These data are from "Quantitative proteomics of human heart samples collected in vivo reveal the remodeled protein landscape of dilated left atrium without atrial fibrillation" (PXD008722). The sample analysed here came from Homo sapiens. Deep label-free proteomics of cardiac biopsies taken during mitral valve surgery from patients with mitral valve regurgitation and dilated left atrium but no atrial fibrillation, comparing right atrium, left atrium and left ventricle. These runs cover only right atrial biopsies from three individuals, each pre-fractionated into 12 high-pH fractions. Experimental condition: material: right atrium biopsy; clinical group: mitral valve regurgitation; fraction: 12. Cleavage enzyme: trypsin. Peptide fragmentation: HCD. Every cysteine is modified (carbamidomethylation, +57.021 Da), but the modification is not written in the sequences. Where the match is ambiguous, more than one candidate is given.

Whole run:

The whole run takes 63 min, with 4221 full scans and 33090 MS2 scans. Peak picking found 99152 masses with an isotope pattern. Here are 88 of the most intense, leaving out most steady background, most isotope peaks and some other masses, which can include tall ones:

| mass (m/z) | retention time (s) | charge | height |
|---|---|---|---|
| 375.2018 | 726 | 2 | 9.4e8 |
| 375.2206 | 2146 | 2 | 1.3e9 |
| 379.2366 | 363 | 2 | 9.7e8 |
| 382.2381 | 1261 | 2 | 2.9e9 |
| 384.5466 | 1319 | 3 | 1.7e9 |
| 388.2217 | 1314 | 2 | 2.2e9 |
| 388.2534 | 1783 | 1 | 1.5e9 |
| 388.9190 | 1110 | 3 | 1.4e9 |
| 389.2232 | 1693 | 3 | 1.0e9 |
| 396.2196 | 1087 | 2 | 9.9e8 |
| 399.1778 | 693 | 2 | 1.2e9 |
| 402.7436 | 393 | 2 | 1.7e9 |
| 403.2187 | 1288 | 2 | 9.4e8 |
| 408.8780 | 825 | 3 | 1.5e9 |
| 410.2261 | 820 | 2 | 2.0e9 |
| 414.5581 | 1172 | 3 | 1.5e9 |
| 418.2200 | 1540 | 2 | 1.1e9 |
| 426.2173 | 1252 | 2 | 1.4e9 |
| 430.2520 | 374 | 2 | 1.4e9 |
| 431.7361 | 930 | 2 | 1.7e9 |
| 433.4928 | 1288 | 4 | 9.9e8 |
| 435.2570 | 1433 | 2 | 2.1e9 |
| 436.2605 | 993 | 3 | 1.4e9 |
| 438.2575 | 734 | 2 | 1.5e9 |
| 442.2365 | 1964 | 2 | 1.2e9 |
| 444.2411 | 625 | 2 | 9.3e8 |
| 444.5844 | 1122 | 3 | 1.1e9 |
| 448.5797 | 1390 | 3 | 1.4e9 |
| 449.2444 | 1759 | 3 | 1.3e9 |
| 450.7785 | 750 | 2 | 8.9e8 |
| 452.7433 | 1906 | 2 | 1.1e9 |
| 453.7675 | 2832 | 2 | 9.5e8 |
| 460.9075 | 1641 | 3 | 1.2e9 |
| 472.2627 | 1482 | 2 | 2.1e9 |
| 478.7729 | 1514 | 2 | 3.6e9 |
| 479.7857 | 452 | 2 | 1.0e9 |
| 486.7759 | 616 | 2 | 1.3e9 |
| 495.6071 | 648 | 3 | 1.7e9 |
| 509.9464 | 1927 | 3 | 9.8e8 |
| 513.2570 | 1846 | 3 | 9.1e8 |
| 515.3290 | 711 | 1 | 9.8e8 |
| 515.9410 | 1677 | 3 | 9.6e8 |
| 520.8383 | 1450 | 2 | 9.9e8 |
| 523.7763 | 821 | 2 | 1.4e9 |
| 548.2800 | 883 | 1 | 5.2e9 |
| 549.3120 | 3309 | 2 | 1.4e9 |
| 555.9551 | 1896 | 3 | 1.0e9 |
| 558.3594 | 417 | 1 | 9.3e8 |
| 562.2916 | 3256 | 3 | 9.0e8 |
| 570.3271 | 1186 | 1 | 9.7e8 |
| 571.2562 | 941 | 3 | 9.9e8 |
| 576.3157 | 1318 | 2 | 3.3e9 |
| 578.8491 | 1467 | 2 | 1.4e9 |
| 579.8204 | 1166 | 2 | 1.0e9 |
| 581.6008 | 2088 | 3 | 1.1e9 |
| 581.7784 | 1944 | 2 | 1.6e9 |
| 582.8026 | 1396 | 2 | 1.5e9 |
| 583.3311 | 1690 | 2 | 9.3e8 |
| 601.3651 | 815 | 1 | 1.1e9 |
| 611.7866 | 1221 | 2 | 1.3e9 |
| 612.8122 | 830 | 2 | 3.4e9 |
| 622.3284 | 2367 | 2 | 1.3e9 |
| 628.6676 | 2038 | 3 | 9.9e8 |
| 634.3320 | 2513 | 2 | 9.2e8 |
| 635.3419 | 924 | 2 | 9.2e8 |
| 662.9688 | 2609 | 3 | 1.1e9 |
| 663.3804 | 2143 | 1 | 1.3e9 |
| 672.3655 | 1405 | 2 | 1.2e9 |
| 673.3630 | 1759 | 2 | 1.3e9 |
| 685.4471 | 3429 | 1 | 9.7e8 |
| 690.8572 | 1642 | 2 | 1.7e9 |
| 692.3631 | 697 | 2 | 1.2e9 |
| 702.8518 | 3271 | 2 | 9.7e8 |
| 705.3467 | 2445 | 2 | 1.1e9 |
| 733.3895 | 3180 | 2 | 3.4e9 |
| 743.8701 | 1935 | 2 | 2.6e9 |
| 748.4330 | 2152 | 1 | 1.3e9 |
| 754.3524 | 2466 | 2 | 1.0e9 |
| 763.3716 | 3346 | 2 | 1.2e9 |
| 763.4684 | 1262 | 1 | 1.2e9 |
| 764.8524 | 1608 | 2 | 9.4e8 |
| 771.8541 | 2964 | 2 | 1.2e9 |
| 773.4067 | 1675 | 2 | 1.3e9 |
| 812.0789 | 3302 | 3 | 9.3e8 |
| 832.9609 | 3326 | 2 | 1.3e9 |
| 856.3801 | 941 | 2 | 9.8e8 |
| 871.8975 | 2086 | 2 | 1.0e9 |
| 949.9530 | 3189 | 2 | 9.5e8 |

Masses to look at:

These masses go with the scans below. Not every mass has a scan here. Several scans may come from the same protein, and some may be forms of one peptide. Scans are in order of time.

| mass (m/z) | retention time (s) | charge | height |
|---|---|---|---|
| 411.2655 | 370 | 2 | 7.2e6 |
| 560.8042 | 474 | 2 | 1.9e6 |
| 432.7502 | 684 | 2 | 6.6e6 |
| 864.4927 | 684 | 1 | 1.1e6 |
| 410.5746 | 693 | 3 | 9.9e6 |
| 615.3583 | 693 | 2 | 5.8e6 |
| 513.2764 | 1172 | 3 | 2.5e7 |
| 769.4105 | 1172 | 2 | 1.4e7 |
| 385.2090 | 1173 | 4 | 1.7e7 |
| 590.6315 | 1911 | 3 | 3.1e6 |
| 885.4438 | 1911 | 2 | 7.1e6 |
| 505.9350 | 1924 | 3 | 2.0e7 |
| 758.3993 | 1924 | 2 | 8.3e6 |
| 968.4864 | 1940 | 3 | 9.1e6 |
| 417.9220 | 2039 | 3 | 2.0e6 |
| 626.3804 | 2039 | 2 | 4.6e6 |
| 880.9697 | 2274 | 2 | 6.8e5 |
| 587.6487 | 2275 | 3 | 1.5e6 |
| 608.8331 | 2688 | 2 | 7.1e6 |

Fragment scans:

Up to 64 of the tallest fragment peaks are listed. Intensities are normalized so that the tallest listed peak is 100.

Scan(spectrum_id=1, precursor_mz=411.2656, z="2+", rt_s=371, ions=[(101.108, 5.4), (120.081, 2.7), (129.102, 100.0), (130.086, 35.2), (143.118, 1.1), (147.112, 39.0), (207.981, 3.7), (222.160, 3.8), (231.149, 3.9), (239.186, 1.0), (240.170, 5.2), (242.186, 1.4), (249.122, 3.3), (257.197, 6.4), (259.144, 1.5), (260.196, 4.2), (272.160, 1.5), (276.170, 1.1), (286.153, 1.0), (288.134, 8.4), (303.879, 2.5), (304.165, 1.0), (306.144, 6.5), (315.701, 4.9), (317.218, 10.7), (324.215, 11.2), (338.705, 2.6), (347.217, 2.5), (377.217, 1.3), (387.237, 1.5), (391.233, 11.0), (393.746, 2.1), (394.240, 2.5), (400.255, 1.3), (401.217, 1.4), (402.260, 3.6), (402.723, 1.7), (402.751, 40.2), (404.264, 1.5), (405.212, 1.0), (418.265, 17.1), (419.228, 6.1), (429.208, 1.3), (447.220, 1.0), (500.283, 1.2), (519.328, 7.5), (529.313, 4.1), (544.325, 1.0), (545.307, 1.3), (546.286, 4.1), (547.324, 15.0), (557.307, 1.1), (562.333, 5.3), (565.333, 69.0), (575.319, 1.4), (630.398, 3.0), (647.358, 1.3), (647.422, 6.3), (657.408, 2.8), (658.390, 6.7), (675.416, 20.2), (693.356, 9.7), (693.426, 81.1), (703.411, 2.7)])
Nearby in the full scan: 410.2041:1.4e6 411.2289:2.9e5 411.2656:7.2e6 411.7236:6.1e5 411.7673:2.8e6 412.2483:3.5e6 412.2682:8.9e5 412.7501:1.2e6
Putative peptide: KKFTGIK (confidence 0.99)
Labelled peaks:
y1: 147.112
y2: 260.196
y3: 317.218
y4: 418.265
y5: 565.333
y6: 693.426
y6^2: 347.217
b2: 257.197
b3: 404.264
b5: 562.333
b6: 675.416
y1-18: 129.102
y1-17: 130.086
y2-18: 242.186
y4-18: 400.255
y5-18: 547.324
y6-17^2: 338.705
b2-18: 239.186
b2-17: 240.170
b3-17: 387.237
b5-18: 544.325
b5-17: 545.307
b6-18: 657.408
b6-17: 658.390
a1: 101.108
a6: 647.422
parent-18^2: 402.260
parent-17^2: 402.751
internal FT: 249.122
internal TGI: 272.160
internal KF: 276.170
internal FTG-18: 288.134
internal FTG: 306.144
internal KFT: 377.217
internal FTGI: 419.228
imm F: 120.081

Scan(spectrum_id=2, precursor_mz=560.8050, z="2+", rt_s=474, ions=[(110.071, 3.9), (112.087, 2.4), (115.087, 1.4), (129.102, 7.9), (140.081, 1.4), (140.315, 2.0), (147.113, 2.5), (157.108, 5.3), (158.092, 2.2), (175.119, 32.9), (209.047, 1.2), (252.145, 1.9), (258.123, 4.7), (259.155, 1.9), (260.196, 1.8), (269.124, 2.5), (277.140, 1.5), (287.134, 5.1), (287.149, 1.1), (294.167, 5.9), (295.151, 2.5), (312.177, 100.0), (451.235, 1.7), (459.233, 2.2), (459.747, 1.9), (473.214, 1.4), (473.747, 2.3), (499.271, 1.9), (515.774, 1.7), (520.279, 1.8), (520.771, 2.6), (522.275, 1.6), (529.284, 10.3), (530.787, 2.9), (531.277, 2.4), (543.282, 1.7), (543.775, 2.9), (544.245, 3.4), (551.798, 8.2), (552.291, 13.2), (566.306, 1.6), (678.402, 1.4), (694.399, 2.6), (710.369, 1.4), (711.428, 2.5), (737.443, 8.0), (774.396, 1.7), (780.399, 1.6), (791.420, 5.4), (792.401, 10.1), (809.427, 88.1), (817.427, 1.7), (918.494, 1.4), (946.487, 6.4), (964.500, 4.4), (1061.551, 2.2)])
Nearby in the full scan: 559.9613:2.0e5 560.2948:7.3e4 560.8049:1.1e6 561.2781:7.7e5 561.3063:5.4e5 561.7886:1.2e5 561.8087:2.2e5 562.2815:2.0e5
Putative peptide: RFYVKDHR (confidence 0.99)
Labelled peaks:
y1: 175.119
y2: 312.177
y6: 817.427
y7: 964.500
b4: 566.306
b5: 694.399
b6: 809.427
b7: 946.487
b7^2: 473.747
y1-18: 157.108
y1-17: 158.092
y2-18: 294.167
y2-17: 295.151
b2-17: 287.149
b6-18: 791.420
b6-17: 792.401
a7: 918.494
parent-18^2: 551.798
parent-17^2: 552.291
imm H: 110.071
imm R-17: 112.087

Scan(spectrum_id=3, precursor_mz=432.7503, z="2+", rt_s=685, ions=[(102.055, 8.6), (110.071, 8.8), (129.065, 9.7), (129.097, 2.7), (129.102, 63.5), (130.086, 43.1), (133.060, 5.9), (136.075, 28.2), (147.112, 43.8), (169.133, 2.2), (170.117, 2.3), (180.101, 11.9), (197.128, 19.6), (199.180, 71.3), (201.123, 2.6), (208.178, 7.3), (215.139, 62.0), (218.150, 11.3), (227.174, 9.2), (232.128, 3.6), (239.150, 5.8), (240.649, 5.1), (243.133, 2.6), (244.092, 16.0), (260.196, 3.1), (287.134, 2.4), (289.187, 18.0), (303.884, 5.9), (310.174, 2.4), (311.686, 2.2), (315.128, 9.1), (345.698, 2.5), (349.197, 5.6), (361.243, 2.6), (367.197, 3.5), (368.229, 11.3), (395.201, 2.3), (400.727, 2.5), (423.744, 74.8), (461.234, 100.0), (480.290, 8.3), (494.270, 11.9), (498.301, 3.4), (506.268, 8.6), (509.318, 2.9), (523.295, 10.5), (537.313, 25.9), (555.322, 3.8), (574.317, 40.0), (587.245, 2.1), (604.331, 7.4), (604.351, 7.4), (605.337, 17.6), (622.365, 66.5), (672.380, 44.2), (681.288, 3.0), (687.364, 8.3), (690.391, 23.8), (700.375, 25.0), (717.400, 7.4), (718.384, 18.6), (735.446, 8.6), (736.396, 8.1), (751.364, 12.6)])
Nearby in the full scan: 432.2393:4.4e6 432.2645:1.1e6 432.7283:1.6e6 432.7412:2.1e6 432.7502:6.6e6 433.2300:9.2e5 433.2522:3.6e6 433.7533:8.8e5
Putative peptide: EIVRGYK (confidence 0.99)
Labelled peaks:
y1: 147.112
y2: 310.174
y3: 367.197
y4: 523.295
y5: 622.365
y5^2: 311.686
y6: 735.446
y6^2: 368.229
b2: 243.133
b4: 498.301
b5: 555.322
b6: 718.384
y1-18: 129.102
y1-17: 130.086
y4-17: 506.268
y5-17: 605.337
b4-18: 480.290
b4-18^2: 240.649
b5-18: 537.313
b6-18: 700.375
a1: 102.055
a2: 215.139
a6: 690.391
parent-18^2: 423.744
imm Y: 136.075

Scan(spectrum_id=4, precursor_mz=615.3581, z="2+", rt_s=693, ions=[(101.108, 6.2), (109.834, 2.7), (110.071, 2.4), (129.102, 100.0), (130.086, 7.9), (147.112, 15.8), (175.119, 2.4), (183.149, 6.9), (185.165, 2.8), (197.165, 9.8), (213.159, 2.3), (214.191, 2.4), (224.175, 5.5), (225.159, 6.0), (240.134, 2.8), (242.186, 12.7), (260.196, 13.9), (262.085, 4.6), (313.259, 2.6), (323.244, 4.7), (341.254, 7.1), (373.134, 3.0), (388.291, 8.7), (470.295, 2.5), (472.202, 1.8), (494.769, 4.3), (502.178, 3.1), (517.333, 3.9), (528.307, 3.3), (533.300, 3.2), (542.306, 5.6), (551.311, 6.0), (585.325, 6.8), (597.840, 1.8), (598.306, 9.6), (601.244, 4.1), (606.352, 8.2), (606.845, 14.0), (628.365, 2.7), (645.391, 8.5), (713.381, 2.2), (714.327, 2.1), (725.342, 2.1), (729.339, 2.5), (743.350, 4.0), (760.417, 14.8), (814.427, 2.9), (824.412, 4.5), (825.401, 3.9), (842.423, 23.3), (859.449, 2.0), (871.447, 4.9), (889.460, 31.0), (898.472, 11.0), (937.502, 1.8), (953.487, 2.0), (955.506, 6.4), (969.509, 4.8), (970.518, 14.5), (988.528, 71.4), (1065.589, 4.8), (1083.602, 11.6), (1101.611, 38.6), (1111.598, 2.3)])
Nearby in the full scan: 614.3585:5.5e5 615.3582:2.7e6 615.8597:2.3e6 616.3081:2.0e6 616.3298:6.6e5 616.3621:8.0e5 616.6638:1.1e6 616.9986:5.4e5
Putative peptide: KLVEDQEKLK (confidence 0.99)
Labelled peaks:
y1: 147.112
y2: 260.196
y3: 388.291
y4: 517.333
y5: 645.391
y6: 760.417
y7: 889.460
y8: 988.528
y8^2: 494.769
y9: 1101.611
y9^2: 551.311
b2: 242.186
b3: 341.254
b4: 470.295
b5: 585.325
b6: 713.381
b7: 842.423
b8: 970.518
b9: 1083.602
b9^2: 542.306
y1-18: 129.102
y1-17: 130.086
y5-17: 628.365
y7-18: 871.447
b2-18: 224.175
b2-17: 225.159
b3-18: 323.244
b7-18: 824.412
b7-17: 825.401
b8-17: 953.487
b9-18: 1065.589
b9-18^2: 533.300
a1: 101.108
a2: 214.191
a3: 313.259
a7: 814.427
parent-18^2: 606.352
parent-17^2: 606.845
internal LV-28: 185.165
internal LV: 213.159
internal EDQ: 373.134
internal VEDQ: 472.202
internal EDQE: 502.178

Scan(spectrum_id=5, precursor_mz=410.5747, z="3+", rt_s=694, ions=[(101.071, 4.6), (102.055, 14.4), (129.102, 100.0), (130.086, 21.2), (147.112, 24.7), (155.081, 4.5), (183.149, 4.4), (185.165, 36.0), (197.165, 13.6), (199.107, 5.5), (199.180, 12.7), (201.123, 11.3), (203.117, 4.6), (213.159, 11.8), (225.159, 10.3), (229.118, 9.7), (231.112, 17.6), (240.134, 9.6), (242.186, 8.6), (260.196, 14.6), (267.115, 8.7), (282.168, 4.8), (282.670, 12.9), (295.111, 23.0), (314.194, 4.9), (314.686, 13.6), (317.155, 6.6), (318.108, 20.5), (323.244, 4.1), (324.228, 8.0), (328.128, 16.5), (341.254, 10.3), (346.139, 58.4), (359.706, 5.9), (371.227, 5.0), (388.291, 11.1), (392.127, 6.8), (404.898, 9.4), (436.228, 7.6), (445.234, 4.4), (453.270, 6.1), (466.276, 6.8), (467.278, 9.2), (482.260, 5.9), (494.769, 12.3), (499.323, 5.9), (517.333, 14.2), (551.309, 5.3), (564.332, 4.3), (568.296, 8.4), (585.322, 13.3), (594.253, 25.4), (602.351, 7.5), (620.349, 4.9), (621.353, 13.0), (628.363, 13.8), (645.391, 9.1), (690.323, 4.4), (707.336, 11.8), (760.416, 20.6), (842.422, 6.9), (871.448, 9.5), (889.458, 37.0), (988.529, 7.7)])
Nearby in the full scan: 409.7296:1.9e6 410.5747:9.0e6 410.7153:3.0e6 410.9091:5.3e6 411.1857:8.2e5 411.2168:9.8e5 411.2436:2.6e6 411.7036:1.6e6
The same neutral mass as scan 4, at another charge and at about the same time. Shared peaks include scan 4's y3, y4, y5, y6, y7, y8, y8^2 and y9^2.
Putative peptide: KLVEDQEKLK (confidence 0.99)
Labelled peaks:
y1: 147.112
y2: 260.196
y3: 388.291
y4: 517.333
y5: 645.391
y6: 760.416
y7: 889.458
y7^2: 445.234
y8: 988.529
y8^2: 494.769
y9^2: 551.309
b2: 242.186
b3: 341.254
b5: 585.322
b7: 842.422
y1-18: 129.102
y1-17: 130.086
y4-18: 499.323
y5-17: 628.363
y5-18^2: 314.194
y5-17^2: 314.686
y7-18: 871.448
y7-18^2: 436.228
b2-17: 225.159
b3-18: 323.244
b3-17: 324.228
b4-17: 453.270
b5-17: 568.296
parent-17^3: 404.898
internal EKL: 371.227
imm Q: 101.071
imm E: 102.055

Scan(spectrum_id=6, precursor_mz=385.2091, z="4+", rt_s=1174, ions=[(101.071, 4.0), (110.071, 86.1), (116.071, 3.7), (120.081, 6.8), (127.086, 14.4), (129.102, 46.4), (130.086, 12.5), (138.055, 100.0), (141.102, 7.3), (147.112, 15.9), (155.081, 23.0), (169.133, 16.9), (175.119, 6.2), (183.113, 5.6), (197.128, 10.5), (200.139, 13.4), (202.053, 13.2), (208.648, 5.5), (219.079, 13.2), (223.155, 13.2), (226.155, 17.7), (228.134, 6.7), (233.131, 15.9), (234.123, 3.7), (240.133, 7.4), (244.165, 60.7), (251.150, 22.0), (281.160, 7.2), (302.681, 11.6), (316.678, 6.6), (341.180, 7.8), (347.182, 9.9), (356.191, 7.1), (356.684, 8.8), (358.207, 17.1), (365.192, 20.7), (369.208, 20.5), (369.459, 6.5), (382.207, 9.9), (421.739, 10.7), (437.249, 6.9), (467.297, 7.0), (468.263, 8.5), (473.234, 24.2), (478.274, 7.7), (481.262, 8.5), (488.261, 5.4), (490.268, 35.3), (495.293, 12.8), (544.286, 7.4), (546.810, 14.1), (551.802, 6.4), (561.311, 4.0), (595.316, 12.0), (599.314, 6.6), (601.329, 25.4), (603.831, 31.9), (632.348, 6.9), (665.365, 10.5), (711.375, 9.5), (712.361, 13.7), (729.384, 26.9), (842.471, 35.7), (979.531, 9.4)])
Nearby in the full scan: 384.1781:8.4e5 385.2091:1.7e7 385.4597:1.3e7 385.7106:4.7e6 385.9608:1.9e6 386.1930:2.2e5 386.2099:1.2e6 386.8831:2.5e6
Putative peptide: AM[Oxidation]INLHIQKDNPK (confidence 0.99)
Labelled peaks:
y1: 147.112
y2: 244.165
y3: 358.207
y4: 473.234
y5: 601.329
y6: 729.384
y7: 842.471
y7^2: 421.739
y8: 979.531
y8^2: 490.268
y9^2: 546.810
y10^2: 603.831
b2: 219.079
y1-18: 129.102
y1-17: 130.086
y2-18: 226.155
y3-17: 341.180
y6-18: 711.375
y6-17: 712.361
y6-18^2: 356.191
y6-17^2: 356.684
y8-18^2: 481.262
y10-17^2: 595.316
b2-64: 155.081
b4-64: 382.207
b5-64: 495.293
b6-64: 632.348
parent-64^4: 369.208
internal IN-28: 200.139
internal LH-28: 223.155
internal IN: 228.134
internal LH: 251.150
internal NLH: 365.192
internal INLH: 478.274
imm Q: 101.071
imm H: 110.071
parent-64^4+i: 369.459

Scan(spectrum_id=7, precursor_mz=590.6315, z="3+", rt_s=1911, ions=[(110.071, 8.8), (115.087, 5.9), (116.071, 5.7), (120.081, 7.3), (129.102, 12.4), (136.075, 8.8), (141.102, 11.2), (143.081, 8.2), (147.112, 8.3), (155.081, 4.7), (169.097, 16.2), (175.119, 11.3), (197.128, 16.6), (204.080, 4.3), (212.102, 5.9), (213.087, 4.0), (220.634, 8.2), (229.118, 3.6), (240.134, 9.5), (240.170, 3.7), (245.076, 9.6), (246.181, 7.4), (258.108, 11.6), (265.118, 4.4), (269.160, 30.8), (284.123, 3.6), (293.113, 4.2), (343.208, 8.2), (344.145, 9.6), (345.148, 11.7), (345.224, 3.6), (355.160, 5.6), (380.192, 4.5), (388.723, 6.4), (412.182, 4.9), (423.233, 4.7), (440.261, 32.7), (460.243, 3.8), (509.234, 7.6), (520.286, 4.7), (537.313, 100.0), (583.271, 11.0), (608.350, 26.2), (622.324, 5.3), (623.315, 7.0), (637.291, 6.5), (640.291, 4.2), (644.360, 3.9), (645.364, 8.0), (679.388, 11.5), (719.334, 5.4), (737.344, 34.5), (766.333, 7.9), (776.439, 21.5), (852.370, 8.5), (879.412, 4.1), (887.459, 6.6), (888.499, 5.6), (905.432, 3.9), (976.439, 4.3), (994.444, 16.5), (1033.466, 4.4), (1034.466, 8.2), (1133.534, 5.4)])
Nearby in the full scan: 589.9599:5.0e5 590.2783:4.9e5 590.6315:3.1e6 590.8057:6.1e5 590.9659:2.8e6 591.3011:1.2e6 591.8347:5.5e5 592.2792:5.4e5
Putative peptide: AADPGPGAELDPAAPPPAR (confidence 0.99)
Labelled peaks:
y1: 175.119
y3: 343.208
y4: 440.261
y4^2: 220.634
y5: 537.313
y5^2: 269.160
y6: 608.350
y7: 679.388
y8: 776.439
y8^2: 388.723
b2: 143.081
b3: 258.108
b4: 355.160
b5: 412.182
b6: 509.234
b8: 637.291
b9: 766.333
b10: 879.412
b11: 994.444
y4-17: 423.233
y5-17: 520.286
y13-18^2: 622.324
b11-18: 976.439
a2: 115.087
internal PA-28: 141.102
internal PG: 155.081
internal PA: 169.097
internal GPG: 212.102
internal DP: 213.087
internal LD: 229.118
internal PAA: 240.134
internal ADP: 284.123
internal PGPGA: 380.192
internal PGAELD: 583.271

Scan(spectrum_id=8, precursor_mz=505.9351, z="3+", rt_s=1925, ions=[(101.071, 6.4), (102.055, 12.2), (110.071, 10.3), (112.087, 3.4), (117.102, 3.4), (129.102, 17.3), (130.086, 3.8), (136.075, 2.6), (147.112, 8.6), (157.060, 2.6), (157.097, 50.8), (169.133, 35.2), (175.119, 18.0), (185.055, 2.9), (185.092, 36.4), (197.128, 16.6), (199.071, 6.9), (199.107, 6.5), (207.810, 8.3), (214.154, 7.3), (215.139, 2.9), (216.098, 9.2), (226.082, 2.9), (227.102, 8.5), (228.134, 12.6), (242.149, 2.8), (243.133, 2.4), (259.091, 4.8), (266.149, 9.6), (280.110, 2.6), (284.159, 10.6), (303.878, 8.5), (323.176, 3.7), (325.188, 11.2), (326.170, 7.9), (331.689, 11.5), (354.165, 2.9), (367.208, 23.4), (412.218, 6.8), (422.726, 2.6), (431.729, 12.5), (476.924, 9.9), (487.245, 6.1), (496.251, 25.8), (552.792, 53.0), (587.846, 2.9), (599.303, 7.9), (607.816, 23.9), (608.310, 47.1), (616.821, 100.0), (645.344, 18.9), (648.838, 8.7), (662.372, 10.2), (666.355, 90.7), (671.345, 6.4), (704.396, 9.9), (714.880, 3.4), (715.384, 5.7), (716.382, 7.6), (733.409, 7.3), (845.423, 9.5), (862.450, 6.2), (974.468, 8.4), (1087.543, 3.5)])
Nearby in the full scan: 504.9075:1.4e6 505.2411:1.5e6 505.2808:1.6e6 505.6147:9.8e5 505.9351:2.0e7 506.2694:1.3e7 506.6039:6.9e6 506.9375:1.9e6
Putative peptide: SPVQLEEAPFSRR (confidence 0.99)
Labelled peaks:
y1: 175.119
y5: 662.372
y5^2: 331.689
y6: 733.409
y6^2: 367.208
y7: 862.450
y7^2: 431.729
y8^2: 496.251
y9^2: 552.792
y10^2: 616.821
y11^2: 666.355
y12^2: 714.880
y12^3: 476.924
b2: 185.092
b3: 284.159
b4: 412.218
b12^2: 671.345
y5-17: 645.344
y5-17^2: 323.176
y6-17: 716.382
y7-17: 845.423
y7-18^2: 422.726
y8-17: 974.468
y8-18^2: 487.245
y9-17: 1087.543
y10-18^2: 607.816
y10-17^2: 608.310
b3-18: 266.149
a2: 157.097
internal PV-28: 169.133
internal PV: 197.128
internal QL-28: 214.154
internal LE-28: 215.139
internal VQ: 228.134
internal QL: 242.149
internal LE: 243.133
internal EE: 259.091
internal PVQ: 325.188
imm Q: 101.071
imm E: 102.055
imm R-17: 112.087
y12^2+i: 715.384

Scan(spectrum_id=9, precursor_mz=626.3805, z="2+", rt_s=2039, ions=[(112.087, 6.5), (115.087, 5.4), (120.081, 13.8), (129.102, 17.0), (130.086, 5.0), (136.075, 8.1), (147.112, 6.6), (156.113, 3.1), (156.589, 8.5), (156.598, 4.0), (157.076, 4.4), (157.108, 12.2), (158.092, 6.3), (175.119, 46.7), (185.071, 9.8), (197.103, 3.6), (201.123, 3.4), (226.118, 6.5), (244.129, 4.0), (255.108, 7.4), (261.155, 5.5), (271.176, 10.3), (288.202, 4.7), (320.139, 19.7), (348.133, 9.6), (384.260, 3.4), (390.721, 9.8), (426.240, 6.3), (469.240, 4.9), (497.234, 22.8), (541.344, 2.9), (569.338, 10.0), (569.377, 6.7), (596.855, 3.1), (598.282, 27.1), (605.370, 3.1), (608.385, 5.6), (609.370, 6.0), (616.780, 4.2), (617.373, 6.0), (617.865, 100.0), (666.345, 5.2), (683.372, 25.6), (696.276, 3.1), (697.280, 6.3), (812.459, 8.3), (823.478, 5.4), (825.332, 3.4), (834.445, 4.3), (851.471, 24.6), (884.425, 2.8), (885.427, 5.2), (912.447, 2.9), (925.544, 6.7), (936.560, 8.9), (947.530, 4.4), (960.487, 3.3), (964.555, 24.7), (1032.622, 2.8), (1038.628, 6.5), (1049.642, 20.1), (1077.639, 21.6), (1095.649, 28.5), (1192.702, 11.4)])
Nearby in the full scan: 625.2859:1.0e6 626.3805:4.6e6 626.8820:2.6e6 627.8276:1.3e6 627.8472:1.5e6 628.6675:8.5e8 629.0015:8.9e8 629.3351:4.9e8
Putative peptide: RGLIENPALLR (confidence 0.99)
Labelled peaks:
y1: 175.119
y2: 288.202
y5: 569.377
y7: 812.459
y8: 925.544
y9: 1038.628
y10: 1095.649
b5: 569.338
b7^2: 390.721
b8: 851.471
b8^2: 426.240
b9: 964.555
b10: 1077.639
y1-18: 157.108
y1-17: 158.092
y2-17: 271.176
y3-17: 384.260
b2-17: 197.103
b8-17: 834.445
b9-17: 947.530
a5: 541.344
a8: 823.478
a9: 936.560
a10: 1049.642
parent-18^2: 617.373
parent-17^2: 617.865
imm R-17: 112.087

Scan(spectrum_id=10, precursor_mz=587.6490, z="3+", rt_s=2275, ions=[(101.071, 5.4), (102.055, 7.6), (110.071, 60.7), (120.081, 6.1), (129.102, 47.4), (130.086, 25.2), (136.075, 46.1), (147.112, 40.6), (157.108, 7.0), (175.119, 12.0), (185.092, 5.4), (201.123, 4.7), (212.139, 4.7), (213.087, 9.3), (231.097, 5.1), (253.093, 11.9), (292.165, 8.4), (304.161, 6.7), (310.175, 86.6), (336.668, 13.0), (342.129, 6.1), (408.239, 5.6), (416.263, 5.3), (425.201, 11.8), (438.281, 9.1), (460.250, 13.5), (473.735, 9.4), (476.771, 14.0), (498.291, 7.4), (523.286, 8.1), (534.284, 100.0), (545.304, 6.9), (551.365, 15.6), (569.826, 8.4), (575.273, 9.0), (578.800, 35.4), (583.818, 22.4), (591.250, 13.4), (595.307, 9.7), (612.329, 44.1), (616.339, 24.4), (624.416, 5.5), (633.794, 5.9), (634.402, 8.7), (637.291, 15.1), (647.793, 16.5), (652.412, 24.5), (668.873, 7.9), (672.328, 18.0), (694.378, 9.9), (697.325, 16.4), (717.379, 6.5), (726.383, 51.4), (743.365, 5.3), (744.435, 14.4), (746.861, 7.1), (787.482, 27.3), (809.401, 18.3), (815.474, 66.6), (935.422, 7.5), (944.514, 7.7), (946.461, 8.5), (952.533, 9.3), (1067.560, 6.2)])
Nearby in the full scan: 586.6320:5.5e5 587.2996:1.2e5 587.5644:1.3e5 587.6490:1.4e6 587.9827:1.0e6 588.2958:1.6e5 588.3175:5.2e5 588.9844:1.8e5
Putative peptide: RPAILTYHDVGLN[Deamidated]YK (confidence 0.99)
Labelled peaks:
y1: 147.112
y2: 310.175
y3: 425.201
y5: 595.307
y6: 694.378
y7: 809.401
y8: 946.461
y8^2: 473.735
b4: 438.281
b5: 551.365
b6: 652.412
b7: 815.474
b7^2: 408.239
b8: 952.533
b8^2: 476.771
b9: 1067.560
b9^2: 534.284
b10^2: 583.818
b11^2: 612.329
b12^2: 668.873
b13^2: 726.383
y1-18: 129.102
y1-17: 130.086
y2-18: 292.165
b6-18: 634.402
b13-18^2: 717.379
a6: 624.416
a7: 787.482
internal HD: 253.093
imm H: 110.071
imm Y: 136.075

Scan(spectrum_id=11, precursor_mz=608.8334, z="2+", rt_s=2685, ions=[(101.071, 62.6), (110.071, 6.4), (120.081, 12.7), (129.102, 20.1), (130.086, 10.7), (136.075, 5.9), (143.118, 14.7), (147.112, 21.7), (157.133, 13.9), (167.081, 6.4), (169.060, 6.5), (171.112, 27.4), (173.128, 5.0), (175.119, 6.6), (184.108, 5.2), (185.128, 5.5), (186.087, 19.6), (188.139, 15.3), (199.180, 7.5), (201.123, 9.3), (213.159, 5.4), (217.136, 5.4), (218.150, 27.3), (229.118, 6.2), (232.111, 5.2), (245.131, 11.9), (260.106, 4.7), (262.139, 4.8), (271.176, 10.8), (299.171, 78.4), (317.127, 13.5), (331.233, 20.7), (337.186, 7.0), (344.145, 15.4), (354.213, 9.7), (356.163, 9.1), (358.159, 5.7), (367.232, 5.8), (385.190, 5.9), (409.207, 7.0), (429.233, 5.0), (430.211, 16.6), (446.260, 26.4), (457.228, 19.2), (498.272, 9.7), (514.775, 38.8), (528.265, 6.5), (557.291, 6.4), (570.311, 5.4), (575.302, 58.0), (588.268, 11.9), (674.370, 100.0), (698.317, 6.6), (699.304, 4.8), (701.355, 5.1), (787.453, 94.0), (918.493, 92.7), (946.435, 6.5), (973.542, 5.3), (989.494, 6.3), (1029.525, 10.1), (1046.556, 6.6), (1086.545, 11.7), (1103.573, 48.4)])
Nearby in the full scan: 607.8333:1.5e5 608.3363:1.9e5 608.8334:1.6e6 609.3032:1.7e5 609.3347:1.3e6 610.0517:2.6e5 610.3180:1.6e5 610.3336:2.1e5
Putative peptide: LGQMLVEDIAK (confidence 0.99)
Labelled peaks:
y1: 147.112
y2: 218.150
y3: 331.233
y4: 446.260
y5: 575.302
y6: 674.370
y7: 787.453
y8: 918.493
y9: 1046.556
y10: 1103.573
b2: 171.112
b3: 299.171
b4: 430.211
y1-18: 129.102
y1-17: 130.086
y2-17: 201.123
y4-17: 429.233
y5-18: 557.291
y9-17: 1029.525
y9-18^2: 514.775
y10-17: 1086.545
a2: 143.118
a3: 271.176
internal IA-28: 157.133
internal IA: 185.128
internal GQ: 186.087
internal LV: 213.159
internal ML-28: 217.136
internal VE: 229.118
internal QM-28: 232.111
internal ML: 245.131
internal QM: 260.106
internal GQM: 317.127
internal VED: 344.145
internal EDI: 358.159
internal LVED: 457.228
imm Q: 101.071

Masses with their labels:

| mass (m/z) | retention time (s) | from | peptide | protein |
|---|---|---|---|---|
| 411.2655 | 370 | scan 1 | KKFTGIK | CFL2 |
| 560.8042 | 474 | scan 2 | RFYVKDHR | CISD1 |
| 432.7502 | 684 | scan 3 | EIVRGYK | PHPT1 |
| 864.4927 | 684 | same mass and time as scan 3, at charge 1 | EIVRGYK | PHPT1 |
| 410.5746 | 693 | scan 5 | KLVEDQEKLK | BCAP29 |
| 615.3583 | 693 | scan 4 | KLVEDQEKLK | BCAP29 |
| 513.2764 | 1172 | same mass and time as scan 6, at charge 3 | AM[Oxidation]INLHIQKDNPK | CISD1 |
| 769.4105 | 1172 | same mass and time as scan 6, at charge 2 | AM[Oxidation]INLHIQKDNPK | CISD1 |
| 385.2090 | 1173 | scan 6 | AM[Oxidation]INLHIQKDNPK | CISD1 |
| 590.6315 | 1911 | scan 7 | AADPGPGAELDPAAPPPAR | PPP1R12C |
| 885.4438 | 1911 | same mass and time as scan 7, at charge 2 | AADPGPGAELDPAAPPPAR | PPP1R12C |
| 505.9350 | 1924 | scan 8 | SPVQLEEAPFSRR | PPP1R12C |
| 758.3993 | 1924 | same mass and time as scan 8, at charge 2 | SPVQLEEAPFSRR | PPP1R12C |
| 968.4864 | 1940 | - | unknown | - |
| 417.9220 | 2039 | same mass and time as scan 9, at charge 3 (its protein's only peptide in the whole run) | RGLIENPALLR | NDUFB4 (rests on one peptide) |
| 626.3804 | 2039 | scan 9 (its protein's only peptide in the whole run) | RGLIENPALLR | NDUFB4 (rests on one peptide) |
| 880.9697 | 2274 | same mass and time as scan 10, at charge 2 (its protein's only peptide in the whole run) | RPAILTYHDVGLN[Deamidated]YK | NDRG2 (rests on one peptide) |
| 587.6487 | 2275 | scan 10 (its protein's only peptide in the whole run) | RPAILTYHDVGLN[Deamidated]YK | NDRG2 (rests on one peptide) |
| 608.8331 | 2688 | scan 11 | LGQMLVEDIAK | GGT5 |

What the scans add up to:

- Scans 2 and 6: 2 peptides of CDGSH iron-sulfur domain-containing protein 1 (CISD1, Q9NZ45). These scans cover residues 33-40 and 43-55 of its 108 residues.
- Scans 7 and 8: 2 peptides of Protein phosphatase 1 regulatory subunit 12C (PPP1R12C, Q9BZL4). These scans cover residues 73-91 and 407-419 of its 782 residues.